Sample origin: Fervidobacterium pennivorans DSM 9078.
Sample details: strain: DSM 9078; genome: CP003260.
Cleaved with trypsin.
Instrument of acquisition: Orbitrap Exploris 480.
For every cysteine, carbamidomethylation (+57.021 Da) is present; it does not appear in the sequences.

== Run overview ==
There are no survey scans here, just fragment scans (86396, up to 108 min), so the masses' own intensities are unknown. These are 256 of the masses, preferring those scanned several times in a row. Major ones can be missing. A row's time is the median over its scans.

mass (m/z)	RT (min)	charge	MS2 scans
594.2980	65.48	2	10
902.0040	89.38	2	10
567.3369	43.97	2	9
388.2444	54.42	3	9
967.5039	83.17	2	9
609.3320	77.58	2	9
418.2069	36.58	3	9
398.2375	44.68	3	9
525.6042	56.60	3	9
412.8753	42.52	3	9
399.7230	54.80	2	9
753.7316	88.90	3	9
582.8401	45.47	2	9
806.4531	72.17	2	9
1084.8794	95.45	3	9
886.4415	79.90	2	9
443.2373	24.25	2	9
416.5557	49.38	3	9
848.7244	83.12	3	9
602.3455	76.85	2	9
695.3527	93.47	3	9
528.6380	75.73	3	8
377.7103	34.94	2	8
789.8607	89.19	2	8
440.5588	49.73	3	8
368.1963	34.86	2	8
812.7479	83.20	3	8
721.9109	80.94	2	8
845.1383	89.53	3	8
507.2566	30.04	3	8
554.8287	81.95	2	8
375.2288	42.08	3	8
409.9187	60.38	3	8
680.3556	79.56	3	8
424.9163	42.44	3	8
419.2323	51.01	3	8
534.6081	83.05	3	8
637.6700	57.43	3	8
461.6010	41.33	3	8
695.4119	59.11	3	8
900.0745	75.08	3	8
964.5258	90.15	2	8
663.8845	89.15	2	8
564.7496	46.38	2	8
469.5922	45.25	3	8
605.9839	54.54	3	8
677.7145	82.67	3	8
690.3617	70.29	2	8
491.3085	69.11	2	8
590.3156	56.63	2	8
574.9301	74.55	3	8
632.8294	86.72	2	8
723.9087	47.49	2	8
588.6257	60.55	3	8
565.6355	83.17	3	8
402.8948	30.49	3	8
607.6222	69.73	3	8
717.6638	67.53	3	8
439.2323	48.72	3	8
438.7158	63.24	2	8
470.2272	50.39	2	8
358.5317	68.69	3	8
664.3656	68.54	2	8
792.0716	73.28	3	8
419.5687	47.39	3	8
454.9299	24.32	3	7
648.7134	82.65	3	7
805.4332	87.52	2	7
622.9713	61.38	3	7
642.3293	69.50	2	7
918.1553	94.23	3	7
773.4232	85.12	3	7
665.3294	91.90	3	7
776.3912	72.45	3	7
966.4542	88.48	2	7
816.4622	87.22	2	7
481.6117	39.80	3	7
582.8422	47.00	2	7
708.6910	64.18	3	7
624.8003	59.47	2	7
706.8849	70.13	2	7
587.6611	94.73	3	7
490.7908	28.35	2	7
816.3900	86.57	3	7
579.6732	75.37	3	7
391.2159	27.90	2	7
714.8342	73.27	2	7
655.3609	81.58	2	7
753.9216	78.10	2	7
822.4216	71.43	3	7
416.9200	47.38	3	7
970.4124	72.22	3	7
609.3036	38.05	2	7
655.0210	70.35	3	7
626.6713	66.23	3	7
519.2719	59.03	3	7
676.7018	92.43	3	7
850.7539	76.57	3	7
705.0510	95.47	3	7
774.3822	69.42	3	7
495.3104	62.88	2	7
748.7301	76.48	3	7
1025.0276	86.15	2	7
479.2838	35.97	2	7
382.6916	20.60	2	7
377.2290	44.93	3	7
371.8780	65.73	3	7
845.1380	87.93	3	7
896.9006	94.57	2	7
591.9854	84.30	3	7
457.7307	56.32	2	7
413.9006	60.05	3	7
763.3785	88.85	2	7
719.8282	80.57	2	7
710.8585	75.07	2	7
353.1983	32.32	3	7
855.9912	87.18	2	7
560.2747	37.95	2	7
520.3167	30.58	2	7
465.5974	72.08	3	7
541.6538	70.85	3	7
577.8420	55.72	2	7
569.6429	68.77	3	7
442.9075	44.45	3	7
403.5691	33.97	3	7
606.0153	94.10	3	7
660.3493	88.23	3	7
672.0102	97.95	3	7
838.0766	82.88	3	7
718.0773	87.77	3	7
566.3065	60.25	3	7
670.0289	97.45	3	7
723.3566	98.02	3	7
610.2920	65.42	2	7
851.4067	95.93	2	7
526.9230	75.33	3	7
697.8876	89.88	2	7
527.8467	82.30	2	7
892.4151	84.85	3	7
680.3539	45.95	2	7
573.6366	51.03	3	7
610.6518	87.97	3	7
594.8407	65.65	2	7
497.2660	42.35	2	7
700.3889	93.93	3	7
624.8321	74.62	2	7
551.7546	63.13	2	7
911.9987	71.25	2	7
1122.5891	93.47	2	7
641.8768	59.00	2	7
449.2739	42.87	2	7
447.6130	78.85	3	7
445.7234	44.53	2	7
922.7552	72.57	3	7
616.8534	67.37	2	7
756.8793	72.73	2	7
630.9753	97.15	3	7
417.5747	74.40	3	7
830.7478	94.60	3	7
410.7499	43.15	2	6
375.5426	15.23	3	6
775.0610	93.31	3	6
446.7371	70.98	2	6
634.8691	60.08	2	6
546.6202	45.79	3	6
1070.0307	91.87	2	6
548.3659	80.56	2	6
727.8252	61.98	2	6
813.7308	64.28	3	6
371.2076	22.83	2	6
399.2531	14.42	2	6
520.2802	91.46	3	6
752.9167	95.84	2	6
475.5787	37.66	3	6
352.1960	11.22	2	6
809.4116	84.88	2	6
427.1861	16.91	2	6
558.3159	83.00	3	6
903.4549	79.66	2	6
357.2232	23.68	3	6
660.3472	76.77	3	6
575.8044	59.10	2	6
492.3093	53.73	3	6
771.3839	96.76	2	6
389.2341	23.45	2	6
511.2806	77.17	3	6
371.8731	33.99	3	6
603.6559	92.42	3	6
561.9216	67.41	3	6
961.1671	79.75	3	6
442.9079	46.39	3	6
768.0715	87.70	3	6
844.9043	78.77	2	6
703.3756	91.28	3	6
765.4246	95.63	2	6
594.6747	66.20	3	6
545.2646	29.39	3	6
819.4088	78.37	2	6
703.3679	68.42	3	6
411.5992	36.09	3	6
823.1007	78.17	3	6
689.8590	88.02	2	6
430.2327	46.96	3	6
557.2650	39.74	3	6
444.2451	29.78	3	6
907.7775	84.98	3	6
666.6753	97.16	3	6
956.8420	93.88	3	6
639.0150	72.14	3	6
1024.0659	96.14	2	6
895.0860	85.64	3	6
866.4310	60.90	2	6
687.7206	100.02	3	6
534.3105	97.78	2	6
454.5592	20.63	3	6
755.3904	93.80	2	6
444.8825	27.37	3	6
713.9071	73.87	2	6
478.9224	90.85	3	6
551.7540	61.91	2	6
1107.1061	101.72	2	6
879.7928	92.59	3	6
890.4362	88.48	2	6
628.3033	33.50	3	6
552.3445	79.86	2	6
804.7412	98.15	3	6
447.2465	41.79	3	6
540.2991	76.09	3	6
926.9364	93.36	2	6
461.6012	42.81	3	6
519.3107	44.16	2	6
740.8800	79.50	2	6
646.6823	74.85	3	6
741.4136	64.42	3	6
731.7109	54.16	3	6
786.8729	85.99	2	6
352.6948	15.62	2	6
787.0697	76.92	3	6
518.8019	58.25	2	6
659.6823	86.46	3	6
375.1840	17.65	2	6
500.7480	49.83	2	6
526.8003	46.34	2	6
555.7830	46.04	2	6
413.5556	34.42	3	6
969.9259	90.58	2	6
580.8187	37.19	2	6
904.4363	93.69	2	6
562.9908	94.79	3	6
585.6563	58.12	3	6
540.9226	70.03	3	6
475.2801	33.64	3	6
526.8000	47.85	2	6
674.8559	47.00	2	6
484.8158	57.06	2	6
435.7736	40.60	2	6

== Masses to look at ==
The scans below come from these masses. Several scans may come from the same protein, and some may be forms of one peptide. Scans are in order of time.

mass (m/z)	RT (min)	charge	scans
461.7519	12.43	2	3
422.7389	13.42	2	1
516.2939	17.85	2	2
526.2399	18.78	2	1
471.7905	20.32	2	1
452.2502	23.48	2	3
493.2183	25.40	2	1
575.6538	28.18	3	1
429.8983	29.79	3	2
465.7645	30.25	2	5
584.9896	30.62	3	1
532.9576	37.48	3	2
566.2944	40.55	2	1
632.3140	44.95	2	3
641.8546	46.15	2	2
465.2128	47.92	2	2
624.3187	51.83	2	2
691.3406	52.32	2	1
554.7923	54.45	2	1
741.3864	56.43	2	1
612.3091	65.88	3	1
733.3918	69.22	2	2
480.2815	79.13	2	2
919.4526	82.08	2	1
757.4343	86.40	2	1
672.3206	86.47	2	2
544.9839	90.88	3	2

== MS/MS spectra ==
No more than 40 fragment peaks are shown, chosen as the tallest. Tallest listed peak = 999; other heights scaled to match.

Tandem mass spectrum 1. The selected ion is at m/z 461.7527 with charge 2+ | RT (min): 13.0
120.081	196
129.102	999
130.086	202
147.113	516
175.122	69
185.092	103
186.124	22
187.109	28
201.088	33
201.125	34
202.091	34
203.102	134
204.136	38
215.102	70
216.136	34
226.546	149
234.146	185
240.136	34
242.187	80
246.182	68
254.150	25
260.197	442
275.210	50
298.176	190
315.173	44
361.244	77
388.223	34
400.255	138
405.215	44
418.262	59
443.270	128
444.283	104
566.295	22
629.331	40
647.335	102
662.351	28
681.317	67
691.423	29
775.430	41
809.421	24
Peak identities: 129.102 [y1-18] | 130.086 [y1-17] | 147.113 [y1] | 242.187 [b2] | 405.215 [y6^2] | 566.295 [y4] | 681.317 [y5] | 809.421 [y6]
Assignment: IKDYQQK
Reliability: 0.70
Also possible: anything else (prob. 0.30)
Protein: ABC-type multidrug transport system, ATPase and permease component (Ferpe_1073, H9UCD6), if the peptide is right

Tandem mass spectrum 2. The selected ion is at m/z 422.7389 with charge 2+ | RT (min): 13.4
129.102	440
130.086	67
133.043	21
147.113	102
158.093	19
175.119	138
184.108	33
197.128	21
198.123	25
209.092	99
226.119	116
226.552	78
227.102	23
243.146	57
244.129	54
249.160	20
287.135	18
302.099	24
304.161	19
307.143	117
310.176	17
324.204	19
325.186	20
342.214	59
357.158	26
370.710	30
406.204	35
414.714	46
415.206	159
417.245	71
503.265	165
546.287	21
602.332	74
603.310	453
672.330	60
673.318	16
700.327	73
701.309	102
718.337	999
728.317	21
Peak identities: 129.102 [y1-18] | 130.086 [y1-17] | 133.043 [C(cam) immonium] | 147.113 [y1] | 226.119 [b2-17] | 243.146 [b2] | 307.143 [y2] | 324.204 [b3-18] | 325.186 [b3-17] | 342.214 [b3] | 357.158 [int(PVC)] | 503.265 [y4] | 602.332 [y5]
Assignment: NKVPVCK
Reliability: 0.99
Protein: Multisubunit Na+/H+ antiporter, MnhG subunit (Ferpe_2020, H9UEX4)

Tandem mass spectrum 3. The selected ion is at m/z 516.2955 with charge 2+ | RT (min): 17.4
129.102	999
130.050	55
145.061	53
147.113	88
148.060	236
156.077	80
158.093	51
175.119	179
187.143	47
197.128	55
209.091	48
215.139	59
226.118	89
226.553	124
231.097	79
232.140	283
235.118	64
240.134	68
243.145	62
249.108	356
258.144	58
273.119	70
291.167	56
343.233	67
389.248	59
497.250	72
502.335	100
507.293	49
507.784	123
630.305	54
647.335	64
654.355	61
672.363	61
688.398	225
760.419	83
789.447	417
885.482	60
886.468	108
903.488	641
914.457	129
Peak identities: 158.093 [y1-17] | 175.119 [y1] | 226.118 [b2-17] | 243.145 [b2] | 273.119 [int(NTG)] | 389.248 [y3] | 502.335 [y4] | 507.293 [precursor-18^2] | 507.784 [precursor-17^2] | 688.398 [y6] | 789.447 [y7] | 885.482 [y8-18] | 886.468 [y8-17] | 903.488 [y8]
Assignment: KNTGEIITR
Reliability: 0.99
Protein: ABC-type multidrug transport system, ATPase and permease component (Ferpe_1073, H9UCD6)

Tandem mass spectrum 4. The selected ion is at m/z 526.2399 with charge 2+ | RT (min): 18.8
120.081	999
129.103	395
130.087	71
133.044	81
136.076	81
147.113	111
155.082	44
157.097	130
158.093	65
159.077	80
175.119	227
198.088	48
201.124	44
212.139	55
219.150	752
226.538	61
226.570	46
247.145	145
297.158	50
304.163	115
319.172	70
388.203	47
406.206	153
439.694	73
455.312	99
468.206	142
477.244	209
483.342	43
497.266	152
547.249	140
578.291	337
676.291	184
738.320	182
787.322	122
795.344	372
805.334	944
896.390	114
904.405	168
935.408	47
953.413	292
Peak identities: 120.081 [F immonium] | 158.093 [y1-17] | 175.119 [y1] | 219.150 [a2] | 247.145 [b2] | 304.163 [y2] | 547.249 [y4] | 676.291 [y5] | 787.322 [y6-18] | 805.334 [y6] | 904.405 [y7]
Assignment: FVEENEER
Reliability: 0.99
Protein: ABC-type nitrate/sulfonate/bicarbonate transport system, ATPase component (Ferpe_0284, H9UA82)

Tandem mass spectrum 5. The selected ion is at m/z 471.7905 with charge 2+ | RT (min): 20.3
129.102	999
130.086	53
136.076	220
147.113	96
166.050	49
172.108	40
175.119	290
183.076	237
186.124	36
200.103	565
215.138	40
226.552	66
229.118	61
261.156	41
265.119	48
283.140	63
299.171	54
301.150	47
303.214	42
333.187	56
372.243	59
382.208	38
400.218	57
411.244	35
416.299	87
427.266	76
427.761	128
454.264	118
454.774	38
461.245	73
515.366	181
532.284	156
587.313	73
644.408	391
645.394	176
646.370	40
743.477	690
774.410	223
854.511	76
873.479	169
Peak identities: 172.108 [a2] | 175.119 [y1] | 183.076 [b2-17] | 200.103 [b2] | 229.118 [int(VE)] | 299.171 [b3] | 303.214 [y2] | 372.243 [y6^2] | 416.299 [y3] | 427.266 [y7-18^2] | 427.761 [y7-17^2] | 515.366 [y4] | 644.408 [y5] | 743.477 [y6] | 854.511 [y7-17]
Assignment: AQVEVLKR
Reliability: 0.99
Protein: DNA polymerase III PolC-type (polC, H9UEM6)

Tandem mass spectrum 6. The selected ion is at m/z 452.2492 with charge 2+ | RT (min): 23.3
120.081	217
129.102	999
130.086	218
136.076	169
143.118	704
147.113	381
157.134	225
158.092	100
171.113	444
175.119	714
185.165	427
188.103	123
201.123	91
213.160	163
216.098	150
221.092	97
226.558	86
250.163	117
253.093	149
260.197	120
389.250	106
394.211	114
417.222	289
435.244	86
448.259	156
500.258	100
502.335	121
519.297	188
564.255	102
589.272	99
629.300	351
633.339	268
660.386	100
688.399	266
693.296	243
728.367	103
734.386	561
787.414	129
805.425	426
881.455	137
Against scan 3, the neutral mass is about 128.09 Da lighter. Shared peaks include scan 3's y1, y3, y4 and y6.
Peak identities: 158.092 [y1-17] | 175.119 [y1] | 188.103 [a2] | 216.098 [b2] | 389.250 [y3] | 502.335 [y4] | 688.399 [y6]
Assignment: NTGEIITR
Reliability: 0.99
Protein: ABC-type multidrug transport system, ATPase and permease component (Ferpe_1073, H9UCD6)

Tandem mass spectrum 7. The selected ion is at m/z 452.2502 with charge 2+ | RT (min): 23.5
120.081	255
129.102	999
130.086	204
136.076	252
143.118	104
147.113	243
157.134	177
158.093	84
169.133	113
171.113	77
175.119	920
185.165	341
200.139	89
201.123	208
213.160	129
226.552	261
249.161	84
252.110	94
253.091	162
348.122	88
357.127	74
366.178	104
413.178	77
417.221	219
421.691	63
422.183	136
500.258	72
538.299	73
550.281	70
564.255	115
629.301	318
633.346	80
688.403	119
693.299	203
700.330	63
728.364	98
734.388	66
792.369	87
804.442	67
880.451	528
Peak identities: 158.093 [y1-17] | 175.119 [y1] | 688.403 [y6]
Assignment: NTGEIITR
Reliability: 0.85
Also possible: anything else (prob. 0.15)
Protein: ABC-type multidrug transport system, ATPase and permease component (Ferpe_1073, H9UCD6)
Probably mixed in: IVEM(ox)GGAGR/2 at m/z 453.23, with 213.160 [b2] | 417.221 [y5] | 564.255 [y6] | 693.299 [y7] | 792.369 [y8]

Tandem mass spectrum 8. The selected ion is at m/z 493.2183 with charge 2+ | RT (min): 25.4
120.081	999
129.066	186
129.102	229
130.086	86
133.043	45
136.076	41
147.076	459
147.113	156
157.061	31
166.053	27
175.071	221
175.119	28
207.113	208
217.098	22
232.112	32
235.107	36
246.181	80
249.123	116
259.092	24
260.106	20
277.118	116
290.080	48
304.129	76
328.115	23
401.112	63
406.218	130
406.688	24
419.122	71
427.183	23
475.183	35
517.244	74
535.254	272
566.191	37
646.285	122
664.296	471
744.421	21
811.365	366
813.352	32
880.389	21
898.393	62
Peak identities: 120.081 [F immonium] | 129.102 [y1-18] | 130.086 [y1-17] | 133.043 [C(cam) immonium] | 147.076 [a2] | 147.113 [y1] | 157.061 [b2-18] | 175.071 [b2] | 207.113 [int(SF-28)] | 217.098 [int(SF-18)] | 232.112 [int(CV-28)] | 235.107 [int(SF)] | 246.181 [y2] | 249.123 [int(FE-28)] | 259.092 [int(EE)] | 260.106 [int(CV)] | 277.118 [int(FE)] | 290.080 [int(EC)] | 304.129 [b3-18] | 401.112 [int(EEC-18)] | 419.122 [int(EEC)] | 517.244 [y4-18] | 535.254 [y4] | 566.191 [int(FEEC)] | 646.285 [y5-18] | 664.296 [y5] | 811.365 [y6] | 880.389 [y7-18] | 898.393 [y7]
Assignment: SSFEECVK
Reliability: 0.99
Protein: ABC-type multidrug transport system, ATPase and permease component (Ferpe_1073, H9UCD6)

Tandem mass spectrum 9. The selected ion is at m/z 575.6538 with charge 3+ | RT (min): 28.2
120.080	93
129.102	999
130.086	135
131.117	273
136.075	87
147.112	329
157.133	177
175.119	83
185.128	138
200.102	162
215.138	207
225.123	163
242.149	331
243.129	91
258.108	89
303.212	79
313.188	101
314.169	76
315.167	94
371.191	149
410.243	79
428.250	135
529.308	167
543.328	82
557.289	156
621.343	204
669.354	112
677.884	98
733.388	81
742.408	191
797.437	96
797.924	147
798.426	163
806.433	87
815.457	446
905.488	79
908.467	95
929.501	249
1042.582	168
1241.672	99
Peak identities: 129.102 [y1-18] | 130.086 [y1-17] | 147.112 [y1] | 157.133 [int(IA-28)] | 185.128 [int(IA)] | 200.102 [int(AQ)] | 225.123 [b2-17] | 242.149 [b2] | 258.108 [int(QE)] | 313.188 [int(IAQ)] | 314.169 [int(EIA)] | 315.167 [int(KEG)] | 371.191 [b3] | 621.343 [y11^2] | 669.354 [int(PEKEGK)] | 677.884 [y12^2] | 742.408 [y13^2] | 797.924 [y14-17^2] | 798.426 [y7-17] | 806.433 [y14^2] | 815.457 [y7] | 929.501 [y8] | 1042.582 [y9] | 1241.672 [y11]
Assignment: IQEIAQLNPEKEGKK
Reliability: 0.99
Protein: ABC-type multidrug transport system, ATPase and permease component (Ferpe_1073, H9UCD6)

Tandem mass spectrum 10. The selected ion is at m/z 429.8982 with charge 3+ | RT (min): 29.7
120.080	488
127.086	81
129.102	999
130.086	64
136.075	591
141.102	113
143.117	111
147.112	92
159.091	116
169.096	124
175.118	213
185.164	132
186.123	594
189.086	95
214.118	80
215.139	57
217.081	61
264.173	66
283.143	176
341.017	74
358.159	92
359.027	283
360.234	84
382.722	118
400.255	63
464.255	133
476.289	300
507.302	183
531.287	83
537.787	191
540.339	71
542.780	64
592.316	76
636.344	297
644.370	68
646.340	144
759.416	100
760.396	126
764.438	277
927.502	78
Peak identities: 120.080 [F immonium] | 136.075 [Y immonium] | 175.118 [y1] | 186.123 [a2] | 214.118 [b2] | 360.234 [y3] | 382.722 [y6^2] | 464.255 [y7^2] | 507.302 [y4] | 537.787 [y8^2] | 636.344 [y5] | 764.438 [y6] | 927.502 [y7]
Assignment: NVFYKEFGKR
Reliability: 0.99
Protein: ABC-type multidrug transport system, ATPase and permease component (Ferpe_1073, H9UCD6)

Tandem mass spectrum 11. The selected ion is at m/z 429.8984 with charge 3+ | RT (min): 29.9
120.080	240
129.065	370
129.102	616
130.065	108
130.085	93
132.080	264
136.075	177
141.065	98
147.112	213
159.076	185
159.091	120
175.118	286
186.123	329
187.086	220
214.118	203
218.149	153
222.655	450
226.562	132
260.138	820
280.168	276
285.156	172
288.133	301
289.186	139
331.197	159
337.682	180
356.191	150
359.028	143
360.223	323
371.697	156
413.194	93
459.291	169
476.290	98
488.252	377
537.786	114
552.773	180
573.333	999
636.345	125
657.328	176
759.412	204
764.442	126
Same precursor as scan 10 and at about the same time. The peaks in common include that scan's b2, y1, y5, y6 and y8^2.
Peak identities: 120.080 [F immonium] | 136.075 [Y immonium] | 175.118 [y1] | 186.123 [a2] | 214.118 [b2] | 537.786 [y8^2] | 636.345 [y5] | 764.442 [y6]
Assignment: NVFYKEFGKR
Reliability: 0.90
Protein: ABC-type multidrug transport system, ATPase and permease component (Ferpe_1073, H9UCD6)
Probably mixed in: TWNVAAAK/2 at m/z 430.73, with 147.112 [y1] | 218.149 [y2] | 288.133 [b2] | 289.186 [y3] | 360.223 [y4] | 459.291 [y5] | 573.333 [y6] | 759.412 [y7]

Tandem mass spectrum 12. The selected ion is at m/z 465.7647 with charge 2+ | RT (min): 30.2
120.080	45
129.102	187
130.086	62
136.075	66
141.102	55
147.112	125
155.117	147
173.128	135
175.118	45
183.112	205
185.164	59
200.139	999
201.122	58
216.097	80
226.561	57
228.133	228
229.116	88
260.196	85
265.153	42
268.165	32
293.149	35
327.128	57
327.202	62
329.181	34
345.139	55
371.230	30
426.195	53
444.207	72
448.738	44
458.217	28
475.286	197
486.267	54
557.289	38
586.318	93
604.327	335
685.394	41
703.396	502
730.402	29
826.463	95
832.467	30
Peak identities: 129.102 [y1-18] | 130.086 [y1-17] | 147.112 [y1] | 200.139 [a2] | 201.122 [int(VE-28)] | 216.097 [int(SQ)] | 228.133 [b2] | 229.116 [int(VE)] | 260.196 [y2] | 327.128 [int(ESQ-18)] | 327.202 [b3] | 329.181 [int(SQI)] | 345.139 [int(ESQ)] | 371.230 [y3-17] | 444.207 [int(VESQ)] | 475.286 [y4] | 586.318 [y5-18] | 604.327 [y5] | 703.396 [y6]
Assignment: NLVESQIK
Reliability: 0.98
Protein: ABC-type multidrug transport system, ATPase and permease component (Ferpe_1073, H9UCD6)

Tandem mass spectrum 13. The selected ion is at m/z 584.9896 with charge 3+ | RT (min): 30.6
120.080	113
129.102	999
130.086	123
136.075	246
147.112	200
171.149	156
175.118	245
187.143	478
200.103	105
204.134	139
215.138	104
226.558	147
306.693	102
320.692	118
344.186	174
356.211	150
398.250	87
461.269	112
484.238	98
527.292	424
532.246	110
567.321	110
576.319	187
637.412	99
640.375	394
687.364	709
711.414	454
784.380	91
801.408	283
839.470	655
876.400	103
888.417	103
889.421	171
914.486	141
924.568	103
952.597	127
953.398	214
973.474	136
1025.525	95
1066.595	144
Peak identities: 129.102 [y1-18] | 130.086 [y1-17] | 147.112 [y1] | 200.103 [int(AQ)] | 204.134 [y2] | 320.692 [b5^2] | 344.186 [y6^2] | 356.211 [b6^2] | 398.250 [b3] | 461.269 [y4] | 484.238 [int(PEKE)] | 527.292 [b4] | 640.375 [b5] | 687.364 [y6] | 711.414 [b6] | 784.380 [y7-17] | 801.408 [y7] | 839.470 [b7] | 914.486 [y8] | 1025.525 [y9-17] | 1066.595 [b9]
Assignment: RIQEIAQLNPEKEGK
Reliability: 0.99
Protein: ABC-type multidrug transport system, ATPase and permease component (Ferpe_1073, H9UCD6)

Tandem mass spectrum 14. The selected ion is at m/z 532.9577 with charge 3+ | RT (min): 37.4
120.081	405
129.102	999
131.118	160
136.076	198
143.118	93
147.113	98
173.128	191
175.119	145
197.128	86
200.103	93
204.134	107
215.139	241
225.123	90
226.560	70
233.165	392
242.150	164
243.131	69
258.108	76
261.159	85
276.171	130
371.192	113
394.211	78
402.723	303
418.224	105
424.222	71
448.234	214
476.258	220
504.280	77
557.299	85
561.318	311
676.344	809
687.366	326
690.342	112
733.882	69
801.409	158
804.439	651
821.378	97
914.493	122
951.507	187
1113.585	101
Against scan 9, the neutral mass is about 128.09 Da lighter. Shared peaks include scan 9's b2, b3 and y1. Moved by the same mass, divided by the ion's charge: that scan's y7 to 687.366 (y6 here), y8 to 801.409 (y7 here), y9 to 914.493 (y8 here), y11 to 1113.585 (y10 here), y11^2 to 557.299 (y10^2 here).
Peak identities: 129.102 [y1-18] | 147.113 [y1] | 204.134 [y2] | 225.123 [b2-17] | 242.150 [b2] | 371.192 [b3] | 557.299 [y10^2] | 687.366 [y6] | 733.882 [y13-17^2] | 801.409 [y7] | 914.493 [y8] | 1113.585 [y10]
Assignment: IQEIAQLNPEKEGK
Reliability: 0.99
Protein: ABC-type multidrug transport system, ATPase and permease component (Ferpe_1073, H9UCD6)

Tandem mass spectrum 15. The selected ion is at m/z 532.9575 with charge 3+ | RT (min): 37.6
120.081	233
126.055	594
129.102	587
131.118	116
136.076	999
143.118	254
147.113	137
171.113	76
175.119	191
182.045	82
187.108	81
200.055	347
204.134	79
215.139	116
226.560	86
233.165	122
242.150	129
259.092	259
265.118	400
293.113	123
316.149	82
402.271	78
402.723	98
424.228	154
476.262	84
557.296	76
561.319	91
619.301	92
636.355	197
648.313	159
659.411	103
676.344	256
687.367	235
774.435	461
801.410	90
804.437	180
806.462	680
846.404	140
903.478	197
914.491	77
The same precursor as scan 14 and at about the same time. The peaks in common include scan 14's b2, y1, y2, y6, y7, y8 and y10^2.
Peak identities: 129.102 [y1-18] | 147.113 [y1] | 187.108 [y2-17] | 204.134 [y2] | 242.150 [b2] | 316.149 [y3-17] | 557.296 [y10^2] | 687.367 [y6] | 801.410 [y7] | 914.491 [y8]
Assignment: IQEIAQLNPEKEGK
Reliability: 0.90
Protein: ABC-type multidrug transport system, ATPase and permease component (Ferpe_1073, H9UCD6)

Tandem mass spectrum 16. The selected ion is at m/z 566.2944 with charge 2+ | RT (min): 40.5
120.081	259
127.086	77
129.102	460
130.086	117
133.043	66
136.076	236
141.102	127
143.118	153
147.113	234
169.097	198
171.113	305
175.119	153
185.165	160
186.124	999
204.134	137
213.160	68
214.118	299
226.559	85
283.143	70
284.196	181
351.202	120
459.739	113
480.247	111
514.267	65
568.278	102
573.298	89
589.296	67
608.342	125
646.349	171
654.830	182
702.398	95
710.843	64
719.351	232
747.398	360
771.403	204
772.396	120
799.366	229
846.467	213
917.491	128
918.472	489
Compared with scan 10, the neutral mass is about 156.10 Da lighter. Shared peaks include that scan's b2. Moved by the same mass: that scan's y3 to 204.134 (y2 here), y4 to 351.202 (y3 here), y5 to 480.247 (y4 here), y6 to 608.342 (y5 here), y7 to 771.403 (y6 here).
Peak identities: 120.081 [F immonium] | 129.102 [y1-18] | 130.086 [y1-17] | 136.076 [Y immonium] | 147.113 [y1] | 186.124 [a2] | 204.134 [y2] | 214.118 [b2] | 351.202 [y3] | 459.739 [y7^2] | 480.247 [y4] | 568.278 [int(FYKE)] | 608.342 [y5] | 771.403 [y6] | 918.472 [y7]
Assignment: NVFYKEFGK
Reliability: 0.99
Protein: ABC-type multidrug transport system, ATPase and permease component (Ferpe_1073, H9UCD6)

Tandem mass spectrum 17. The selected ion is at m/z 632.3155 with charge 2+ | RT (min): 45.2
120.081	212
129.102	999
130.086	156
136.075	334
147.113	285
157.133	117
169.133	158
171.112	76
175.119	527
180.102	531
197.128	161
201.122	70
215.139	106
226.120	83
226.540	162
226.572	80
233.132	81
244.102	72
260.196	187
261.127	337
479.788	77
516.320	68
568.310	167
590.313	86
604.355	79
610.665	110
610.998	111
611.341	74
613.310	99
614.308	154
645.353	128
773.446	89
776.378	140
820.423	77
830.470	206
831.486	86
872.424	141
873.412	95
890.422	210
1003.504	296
Peak identities: 129.102 [y1-18] | 130.086 [y1-17] | 147.113 [y1] | 197.128 [b2-64] | 233.132 [a2] | 260.196 [y2] | 261.127 [b2] | 590.313 [y5] | 776.378 [y7] | 890.422 [y8] | 1003.504 [y9]
Assignment: LM(ox)LNADTNDLK
Reliability: 0.99
Protein: ABC-type multidrug transport system, ATPase and permease component (Ferpe_1073, H9UCD6)

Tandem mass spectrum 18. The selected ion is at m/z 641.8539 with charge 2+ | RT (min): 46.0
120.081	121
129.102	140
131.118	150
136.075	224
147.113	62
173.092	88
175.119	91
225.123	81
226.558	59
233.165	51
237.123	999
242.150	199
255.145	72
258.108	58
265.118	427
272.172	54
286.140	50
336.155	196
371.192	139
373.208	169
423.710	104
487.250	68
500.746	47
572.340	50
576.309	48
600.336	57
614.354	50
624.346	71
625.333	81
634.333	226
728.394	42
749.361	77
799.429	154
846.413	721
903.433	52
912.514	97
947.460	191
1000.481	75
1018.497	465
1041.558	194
Against scan 15, the neutral mass is about 314.16 Da lighter. Shared peaks include scan 15's b2 and y1. Shifted by that mass: scan 15's y6 to 373.208 (y3 here), y7 to 487.250 (y4 here), y8 to 600.336 (y5 here).
Peak identities: 129.102 [y1-18] | 147.113 [y1] | 225.123 [b2-17] | 242.150 [b2] | 371.192 [b3] | 373.208 [y3] | 487.250 [y4] | 576.309 [y10-18^2] | 600.336 [y5] | 728.394 [y6] | 799.429 [y7] | 912.514 [y8] | 1041.558 [y9]
Assignment: IQEIAQLNPEK
Reliability: 0.99
Protein: ABC-type multidrug transport system, ATPase and permease component (Ferpe_1073, H9UCD6)
Probably mixed in: TYATPDMQLSR/2 at m/z 641.81, with 175.119 [y1] | 265.118 [b2] | 336.155 [b3] | 634.333 [y5] | 749.361 [y6] | 846.413 [y7] | 947.460 [y8] | 1018.497 [y9]

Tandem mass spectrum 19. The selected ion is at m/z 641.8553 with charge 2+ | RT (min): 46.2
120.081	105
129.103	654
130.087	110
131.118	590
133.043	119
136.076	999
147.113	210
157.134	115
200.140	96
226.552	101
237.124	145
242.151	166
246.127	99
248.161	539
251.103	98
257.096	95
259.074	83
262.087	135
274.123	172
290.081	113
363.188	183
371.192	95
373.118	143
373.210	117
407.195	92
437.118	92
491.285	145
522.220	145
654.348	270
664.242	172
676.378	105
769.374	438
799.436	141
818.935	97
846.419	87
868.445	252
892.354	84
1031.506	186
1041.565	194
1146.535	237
Same precursor as scan 18 and at about the same time. Shared peaks include scan 18's b2, b3, y1, y3, y7 and y9.
Peak identities: 129.103 [y1-18] | 130.087 [y1-17] | 147.113 [y1] | 242.151 [b2] | 371.192 [b3] | 373.210 [y3] | 799.436 [y7] | 1041.565 [y9]
Assignment: IQEIAQLNPEK
Reliability: 0.65
Also possible: LQEILGSFFTK (prob. 0.25)
Protein: ABC-type multidrug transport system, ATPase and permease component (Ferpe_1073, H9UCD6), if the peptide is right

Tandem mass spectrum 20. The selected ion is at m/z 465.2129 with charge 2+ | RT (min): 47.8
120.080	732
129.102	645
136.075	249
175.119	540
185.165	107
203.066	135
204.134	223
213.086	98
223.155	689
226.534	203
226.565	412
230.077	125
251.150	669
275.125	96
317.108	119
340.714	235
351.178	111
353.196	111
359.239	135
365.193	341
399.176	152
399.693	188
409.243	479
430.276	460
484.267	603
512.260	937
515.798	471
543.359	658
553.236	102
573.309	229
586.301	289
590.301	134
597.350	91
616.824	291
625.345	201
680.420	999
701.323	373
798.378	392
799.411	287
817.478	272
Peak identities: 120.080 [F immonium] | 136.075 [Y immonium] | 175.119 [y1] | 399.693 [y6^2] | 586.301 [y4] | 701.323 [y5] | 798.378 [y6]
Assignment: MPDFYTR
Reliability: 0.95
Protein: Multisubunit Na+/H+ antiporter, MnhG subunit (Ferpe_2020, H9UEX4)

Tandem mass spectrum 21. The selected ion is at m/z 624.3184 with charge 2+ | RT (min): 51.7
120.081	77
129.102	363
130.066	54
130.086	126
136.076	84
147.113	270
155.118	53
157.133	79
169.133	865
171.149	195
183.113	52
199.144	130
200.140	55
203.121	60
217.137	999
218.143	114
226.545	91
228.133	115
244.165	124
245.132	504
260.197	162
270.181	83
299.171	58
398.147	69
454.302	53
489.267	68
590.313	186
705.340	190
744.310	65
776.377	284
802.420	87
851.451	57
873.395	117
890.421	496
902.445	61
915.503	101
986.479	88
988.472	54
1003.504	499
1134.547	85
Relative to scan 17, this peptide measures about 15.99 Da lighter. The peaks in common include scan 17's y1, y2, y5, y7, y8 and y9. Moved by the same mass: that scan's b2 to 245.132.
Peak identities: 129.102 [y1-18] | 130.086 [y1-17] | 147.113 [y1] | 200.140 [int(LN-28)] | 217.137 [a2] | 228.133 [int(LN)] | 245.132 [b2] | 260.197 [y2] | 299.171 [int(LNA)] | 489.267 [y4] | 590.313 [y5] | 705.340 [y6] | 776.377 [y7] | 873.395 [y8-17] | 890.421 [y8] | 986.479 [y9-17] | 1003.504 [y9] | 1134.547 [y10]
Assignment: LMLNADTNDLK
Reliability: 0.99
Protein: ABC-type multidrug transport system, ATPase and permease component (Ferpe_1073, H9UCD6)

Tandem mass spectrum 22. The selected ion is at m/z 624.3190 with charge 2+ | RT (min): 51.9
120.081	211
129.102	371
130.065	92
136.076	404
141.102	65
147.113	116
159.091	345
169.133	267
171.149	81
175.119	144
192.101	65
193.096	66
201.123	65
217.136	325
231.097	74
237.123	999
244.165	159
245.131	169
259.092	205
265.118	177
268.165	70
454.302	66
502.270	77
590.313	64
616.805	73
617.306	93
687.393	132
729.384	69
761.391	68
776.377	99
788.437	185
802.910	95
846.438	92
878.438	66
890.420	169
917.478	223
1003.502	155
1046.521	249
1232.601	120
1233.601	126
Same precursor as scan 21 and at about the same time. Shared peaks include scan 21's b2, y1, y5, y7, y8 and y9.
Peak identities: 129.102 [y1-18] | 147.113 [y1] | 217.136 [a2] | 245.131 [b2] | 590.313 [y5] | 776.377 [y7] | 890.420 [y8] | 1003.502 [y9]
Assignment: LMLNADTNDLK
Reliability: 0.99
Protein: ABC-type multidrug transport system, ATPase and permease component (Ferpe_1073, H9UCD6)
Probably mixed in: TYEELWEETGKNNVR/3 at m/z 623.30, with 175.119 [y1] | 265.118 [b2] | 502.270 [y4] | 687.393 [y6] | 788.437 [y7] | 917.478 [y8] | 1046.521 [y9] | 1232.601 [y10]

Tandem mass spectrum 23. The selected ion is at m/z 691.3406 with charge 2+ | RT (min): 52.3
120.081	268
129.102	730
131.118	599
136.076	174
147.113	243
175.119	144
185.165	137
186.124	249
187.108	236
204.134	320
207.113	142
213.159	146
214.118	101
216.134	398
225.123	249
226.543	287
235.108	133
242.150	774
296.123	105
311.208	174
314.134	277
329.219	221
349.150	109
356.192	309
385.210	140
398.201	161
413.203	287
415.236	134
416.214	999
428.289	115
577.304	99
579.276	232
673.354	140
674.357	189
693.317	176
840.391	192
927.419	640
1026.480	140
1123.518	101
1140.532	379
Peak identities: 120.081 [F immonium] | 129.102 [y1-18] | 136.076 [Y immonium] | 147.113 [y1] | 186.124 [y2-18] | 187.108 [y2-17] | 204.134 [y2] | 207.113 [int(SF-28)] | 214.118 [int(NV)] | 225.123 [b2-17] | 235.108 [int(SF)] | 242.150 [b2] | 349.150 [int(SFN)] | 356.192 [b3] | 398.201 [y4-18] | 416.214 [y4] | 579.276 [y5] | 693.317 [y6] | 840.391 [y7] | 927.419 [y8] | 1026.480 [y9] | 1140.532 [y10]
Assignment: LQNVSFNYPDGK
Reliability: 0.99
Protein: ABC-type multidrug transport system, ATPase and permease component (Ferpe_1073, H9UCD6)

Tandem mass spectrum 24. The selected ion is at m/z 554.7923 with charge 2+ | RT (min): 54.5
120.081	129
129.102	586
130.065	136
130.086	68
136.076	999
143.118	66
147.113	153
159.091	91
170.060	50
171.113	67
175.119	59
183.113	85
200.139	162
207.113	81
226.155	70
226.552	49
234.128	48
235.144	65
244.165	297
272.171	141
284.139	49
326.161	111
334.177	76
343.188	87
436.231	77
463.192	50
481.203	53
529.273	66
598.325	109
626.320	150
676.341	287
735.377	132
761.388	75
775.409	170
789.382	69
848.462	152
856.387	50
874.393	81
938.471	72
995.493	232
Peak identities: 120.081 [F immonium] | 136.076 [Y immonium] | 143.118 [a2] | 171.113 [b2] | 175.119 [y1] | 272.171 [y2] | 334.177 [b3] | 529.273 [y4] | 676.341 [y5] | 775.409 [y6] | 938.471 [y7] | 995.493 [y8]
Assignment: IGYVFQEPR
Reliability: 0.99
Protein: ABC-type nitrate/sulfonate/bicarbonate transport system, ATPase component (Ferpe_0284, H9UA82)

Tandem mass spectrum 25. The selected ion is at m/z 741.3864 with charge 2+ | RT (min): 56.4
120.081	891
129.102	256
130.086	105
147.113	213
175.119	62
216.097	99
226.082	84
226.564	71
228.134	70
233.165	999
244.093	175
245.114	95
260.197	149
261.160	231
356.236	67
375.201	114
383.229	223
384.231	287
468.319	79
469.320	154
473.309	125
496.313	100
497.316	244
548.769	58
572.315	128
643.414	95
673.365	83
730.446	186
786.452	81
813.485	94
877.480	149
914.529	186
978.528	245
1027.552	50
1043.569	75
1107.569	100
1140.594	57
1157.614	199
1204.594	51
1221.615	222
Peak identities: 120.081 [F immonium] | 129.102 [y1-18] | 130.086 [y1-17] | 147.113 [y1] | 216.097 [int(NE-28)] | 226.082 [int(NE-18)] | 228.134 [int(IN)] | 233.165 [a2] | 244.093 [int(NE)] | 260.197 [y2] | 261.160 [b2] | 375.201 [b3] | 473.309 [y4] | 643.414 [y6] | 730.446 [y7] | 813.485 [y8-64] | 877.480 [y8] | 914.529 [y9-64] | 978.528 [y9] | 1043.569 [y10-64] | 1107.569 [y10] | 1157.614 [y11-64] | 1204.594 [y11-17] | 1221.615 [y11]
Assignment: FINETM(ox)SGINVIK
Reliability: 0.99
Protein: ABC-type multidrug transport system, ATPase and permease component (Ferpe_1073, H9UCD6)

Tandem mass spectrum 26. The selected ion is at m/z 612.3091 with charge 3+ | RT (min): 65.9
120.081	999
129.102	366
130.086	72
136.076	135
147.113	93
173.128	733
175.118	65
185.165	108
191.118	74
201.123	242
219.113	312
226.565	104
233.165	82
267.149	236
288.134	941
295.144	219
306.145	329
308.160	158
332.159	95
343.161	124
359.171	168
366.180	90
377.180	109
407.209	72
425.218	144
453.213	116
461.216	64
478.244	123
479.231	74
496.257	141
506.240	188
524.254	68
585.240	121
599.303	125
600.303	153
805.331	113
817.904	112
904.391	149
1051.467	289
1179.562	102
Relative to scan 4, this peptide measures about 783.44 Da heavier. Shared peaks include that scan's y1, y6 and y7.
Peak identities: 120.081 [F immonium] | 173.128 [a2] | 175.118 [y1] | 201.123 [b2] | 343.161 [int(IDN)] | 805.331 [y6] | 817.904 [y13^2] | 904.391 [y7] | 1051.467 [y8] | 1179.562 [y9]
Assignment: TVIDNLKFVEENEER
Reliability: 0.90
Protein: ABC-type nitrate/sulfonate/bicarbonate transport system, ATPase component (Ferpe_0284, H9UA82)

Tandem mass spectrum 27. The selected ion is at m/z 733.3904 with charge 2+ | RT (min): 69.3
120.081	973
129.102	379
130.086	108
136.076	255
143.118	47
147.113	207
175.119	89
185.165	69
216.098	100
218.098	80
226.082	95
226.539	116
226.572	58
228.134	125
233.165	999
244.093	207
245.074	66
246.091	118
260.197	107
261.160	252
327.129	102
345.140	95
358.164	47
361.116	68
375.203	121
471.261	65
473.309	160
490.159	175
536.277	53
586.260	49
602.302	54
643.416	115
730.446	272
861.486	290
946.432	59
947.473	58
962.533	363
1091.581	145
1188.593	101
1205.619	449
Against scan 25, the neutral mass is about 15.99 Da lighter. Shared peaks include scan 25's b2, b3, y1, y2, y4, y6 and y7. Shifted by that mass: scan 25's y8 to 861.486, y9 to 962.533, y10 to 1091.581, y11 to 1205.619.
Peak identities: 120.081 [F immonium] | 129.102 [y1-18] | 130.086 [y1-17] | 147.113 [y1] | 216.098 [int(NE-28)] | 226.082 [int(NE-18)] | 228.134 [int(IN)] | 233.165 [a2] | 244.093 [int(NE)] | 260.197 [y2] | 261.160 [b2] | 327.129 [int(NET-18)] | 345.140 [int(NET)] | 375.203 [b3] | 473.309 [y4] | 643.416 [y6] | 730.446 [y7] | 861.486 [y8] | 962.533 [y9] | 1091.581 [y10] | 1205.619 [y11]
Assignment: FINETMSGINVIK
Reliability: 0.99
Protein: ABC-type multidrug transport system, ATPase and permease component (Ferpe_1073, H9UCD6)

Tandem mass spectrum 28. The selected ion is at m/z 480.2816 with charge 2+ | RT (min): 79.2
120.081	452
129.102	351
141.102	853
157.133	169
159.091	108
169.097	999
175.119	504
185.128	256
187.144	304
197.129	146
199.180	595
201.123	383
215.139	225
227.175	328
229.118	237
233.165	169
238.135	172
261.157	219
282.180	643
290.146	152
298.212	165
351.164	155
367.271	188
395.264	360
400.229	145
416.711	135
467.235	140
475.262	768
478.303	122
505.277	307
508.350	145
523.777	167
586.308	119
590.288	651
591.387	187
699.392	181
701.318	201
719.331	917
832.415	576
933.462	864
Peak identities: 120.081 [F immonium] | 129.102 [y1-18] | 201.123 [a2] | 229.118 [b2] | 261.157 [y2] | 505.277 [y4]
Assignment: DLLIPFNK
Reliability: 0.90
Protein: DNA polymerase III PolC-type (polC, H9UEM6)

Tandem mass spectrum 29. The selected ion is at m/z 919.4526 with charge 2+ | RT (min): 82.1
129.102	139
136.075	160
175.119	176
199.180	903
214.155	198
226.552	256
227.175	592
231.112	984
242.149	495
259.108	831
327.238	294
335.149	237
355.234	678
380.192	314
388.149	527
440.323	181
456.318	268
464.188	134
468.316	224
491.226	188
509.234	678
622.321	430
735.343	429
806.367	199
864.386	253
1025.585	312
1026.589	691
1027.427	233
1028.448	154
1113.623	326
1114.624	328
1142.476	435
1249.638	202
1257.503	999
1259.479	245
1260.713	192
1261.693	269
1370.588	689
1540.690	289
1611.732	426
Peak identities: 136.075 [Y immonium] | 175.119 [y1] | 199.180 [a2] | 227.175 [b2] | 242.149 [int(IAG)] | 327.238 [a4] | 335.149 [y2] | 355.234 [b4] | 440.323 [a5] | 464.188 [y3] | 468.316 [b5] | 735.343 [y6] | 806.367 [y14^2] | 864.386 [y7] | 1142.476 [y9] | 1257.503 [y10] | 1370.588 [y11] | 1540.690 [y13] | 1611.732 [y14]
Assignment: IIAGLIDDYEGTIECR
Reliability: 0.99
Protein: ABC-type nitrate/sulfonate/bicarbonate transport system, ATPase component (Ferpe_0284, H9UA82)

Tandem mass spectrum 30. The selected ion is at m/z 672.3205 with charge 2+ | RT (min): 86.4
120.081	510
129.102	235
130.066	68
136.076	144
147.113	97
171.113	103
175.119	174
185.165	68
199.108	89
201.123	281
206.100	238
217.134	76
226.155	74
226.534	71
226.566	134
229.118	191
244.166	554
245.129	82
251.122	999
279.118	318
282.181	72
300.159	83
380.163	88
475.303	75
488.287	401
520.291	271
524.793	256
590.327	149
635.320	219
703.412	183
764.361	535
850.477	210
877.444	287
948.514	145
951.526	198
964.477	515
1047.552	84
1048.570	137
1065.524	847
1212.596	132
Peak identities: 120.081 [F immonium] | 175.119 [y1] | 201.123 [int(SI)] | 229.118 [int(DL)] | 251.122 [a2] | 279.118 [b2] | 380.163 [b3] | 520.291 [y4] | 635.320 [y5] | 764.361 [y6] | 877.444 [y7] | 964.477 [y8] | 1065.524 [y9] | 1212.596 [y10]
Assignment: MFTSIEDLMTR
Reliability: 0.99
Protein: DNA polymerase III PolC-type (polC, H9UEM6)

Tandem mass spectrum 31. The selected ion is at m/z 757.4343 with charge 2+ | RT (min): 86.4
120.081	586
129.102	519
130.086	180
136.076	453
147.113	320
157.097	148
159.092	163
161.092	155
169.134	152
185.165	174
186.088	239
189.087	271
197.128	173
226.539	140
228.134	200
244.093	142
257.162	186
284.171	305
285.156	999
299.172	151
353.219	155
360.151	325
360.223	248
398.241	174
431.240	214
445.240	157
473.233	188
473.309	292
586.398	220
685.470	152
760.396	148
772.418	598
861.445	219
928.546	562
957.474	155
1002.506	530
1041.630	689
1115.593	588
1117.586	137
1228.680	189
Peak identities: 129.102 [y1-18] | 130.086 [y1-17] | 147.113 [y1] | 161.092 [a2] | 189.087 [b2] | 285.156 [int(GNI)] | 360.151 [b4] | 360.223 [y3] | 398.241 [int(GNIL)] | 445.240 [a5] | 473.233 [b5] | 473.309 [y4] | 928.546 [y8] | 1041.630 [y9]
Assignment: TSGNILNEVILNVK
Reliability: 0.99
Protein: ABC-type nitrate/sulfonate/bicarbonate transport system, ATPase component (Ferpe_0284, H9UA82)

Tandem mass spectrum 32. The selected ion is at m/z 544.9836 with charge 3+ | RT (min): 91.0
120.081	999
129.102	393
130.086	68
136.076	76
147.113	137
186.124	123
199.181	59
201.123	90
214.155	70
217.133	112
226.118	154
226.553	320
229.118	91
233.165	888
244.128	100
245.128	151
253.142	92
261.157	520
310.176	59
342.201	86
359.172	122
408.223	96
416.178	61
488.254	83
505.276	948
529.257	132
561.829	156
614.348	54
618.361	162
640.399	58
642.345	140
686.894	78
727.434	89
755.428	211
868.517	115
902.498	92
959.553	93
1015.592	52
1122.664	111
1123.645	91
Peak identities: 120.081 [F immonium] | 129.102 [y1-18] | 130.086 [y1-17] | 147.113 [y1] | 186.124 [int(GK)] | 201.123 [int(ID-28)] | 217.133 [int(PF-28)] | 229.118 [int(ID)] | 233.165 [a2] | 244.128 [y2-17] | 245.128 [int(PF)] | 253.142 [y4^2] | 261.157 [b2] | 342.201 [int(IID)] | 359.172 [int(PFN)] | 408.223 [y3] | 416.178 [int(DGKD)] | 488.254 [y4-17] | 505.276 [y4] | 618.361 [y5] | 686.894 [b12^2] | 902.498 [b8] | 959.553 [y8] | 1015.592 [b9]
Assignment: FIIDGKDLLIPFNK
Reliability: 0.99
Protein: DNA polymerase III PolC-type (polC, H9UEM6)

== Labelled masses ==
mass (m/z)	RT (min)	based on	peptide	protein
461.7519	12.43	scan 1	IKDYQQK (uncertain)	ABC-type multidrug transport system, ATPase and permease component (H9UCD6), if the peptide is right
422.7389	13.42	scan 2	NKVPVCK	Multisubunit Na+/H+ antiporter, MnhG subunit (H9UEX4)
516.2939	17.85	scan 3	KNTGEIITR	ABC-type multidrug transport system, ATPase and permease component (H9UCD6)
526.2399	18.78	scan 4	FVEENEER	ABC-type nitrate/sulfonate/bicarbonate transport system, ATPase component (H9UA82)
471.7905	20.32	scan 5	AQVEVLKR	polC
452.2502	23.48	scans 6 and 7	NTGEIITR	ABC-type multidrug transport system, ATPase and permease component (H9UCD6)
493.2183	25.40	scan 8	SSFEECVK	ABC-type multidrug transport system, ATPase and permease component (H9UCD6)
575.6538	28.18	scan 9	IQEIAQLNPEKEGKK	ABC-type multidrug transport system, ATPase and permease component (H9UCD6)
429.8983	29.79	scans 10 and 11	NVFYKEFGKR	ABC-type multidrug transport system, ATPase and permease component (H9UCD6)
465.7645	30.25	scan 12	NLVESQIK	ABC-type multidrug transport system, ATPase and permease component (H9UCD6)
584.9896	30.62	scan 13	RIQEIAQLNPEKEGK	ABC-type multidrug transport system, ATPase and permease component (H9UCD6)
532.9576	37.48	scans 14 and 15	IQEIAQLNPEKEGK	ABC-type multidrug transport system, ATPase and permease component (H9UCD6)
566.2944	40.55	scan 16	NVFYKEFGK	ABC-type multidrug transport system, ATPase and permease component (H9UCD6)
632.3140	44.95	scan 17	LM(ox)LNADTNDLK	ABC-type multidrug transport system, ATPase and permease component (H9UCD6)
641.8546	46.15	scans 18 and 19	IQEIAQLNPEK	ABC-type multidrug transport system, ATPase and permease component (H9UCD6)
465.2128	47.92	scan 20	MPDFYTR	Multisubunit Na+/H+ antiporter, MnhG subunit (H9UEX4)
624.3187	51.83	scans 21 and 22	LMLNADTNDLK	ABC-type multidrug transport system, ATPase and permease component (H9UCD6)
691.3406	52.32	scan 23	LQNVSFNYPDGK	ABC-type multidrug transport system, ATPase and permease component (H9UCD6)
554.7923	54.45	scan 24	IGYVFQEPR	ABC-type nitrate/sulfonate/bicarbonate transport system, ATPase component (H9UA82)
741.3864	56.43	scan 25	FINETM(ox)SGINVIK	ABC-type multidrug transport system, ATPase and permease component (H9UCD6)
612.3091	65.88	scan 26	TVIDNLKFVEENEER	ABC-type nitrate/sulfonate/bicarbonate transport system, ATPase component (H9UA82)
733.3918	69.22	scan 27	FINETMSGINVIK	ABC-type multidrug transport system, ATPase and permease component (H9UCD6)
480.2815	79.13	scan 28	DLLIPFNK	polC
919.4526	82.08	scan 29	IIAGLIDDYEGTIECR	ABC-type nitrate/sulfonate/bicarbonate transport system, ATPase component (H9UA82)
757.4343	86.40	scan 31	TSGNILNEVILNVK	ABC-type nitrate/sulfonate/bicarbonate transport system, ATPase component (H9UA82)
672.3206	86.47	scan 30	MFTSIEDLMTR	polC
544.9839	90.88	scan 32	FIIDGKDLLIPFNK	polC

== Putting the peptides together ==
- Scans 2 and 20: 2 peptides of Multisubunit Na+/H+ antiporter, MnhG subunit (Ferpe_2020, H9UEX4). These scans cover residues 31-37 and 92-98 of its 123 residues.
- Scans 3, 6, 7, 8, 9, 10, 11, 12, 13, 14, 15, 16, 17, 18, 21, 22, 23, 25 and 27: 13 peptides of ABC-type multidrug transport system, ATPase and permease component (Ferpe_1073, H9UCD6). These scans cover residues 89-107, 109-117, 188-208, 214-223, 307-322 and 332-343 of its 564 residues. Scans 1 and 19 may belong here too.
- Scans 4, 24, 26, 29 and 31: 5 peptides of ABC-type nitrate/sulfonate/bicarbonate transport system, ATPase component (Ferpe_0284, H9UA82). These scans cover residues 11-24, 65-80, 84-92 and 98-112 of its 248 residues.
- Scans 5, 28, 30 and 32: 4 peptides of DNA polymerase III PolC-type (polC, H9UEM6). These scans cover residues 1323-1336, 1356-1366 and 1372-1379 of its 1395 residues.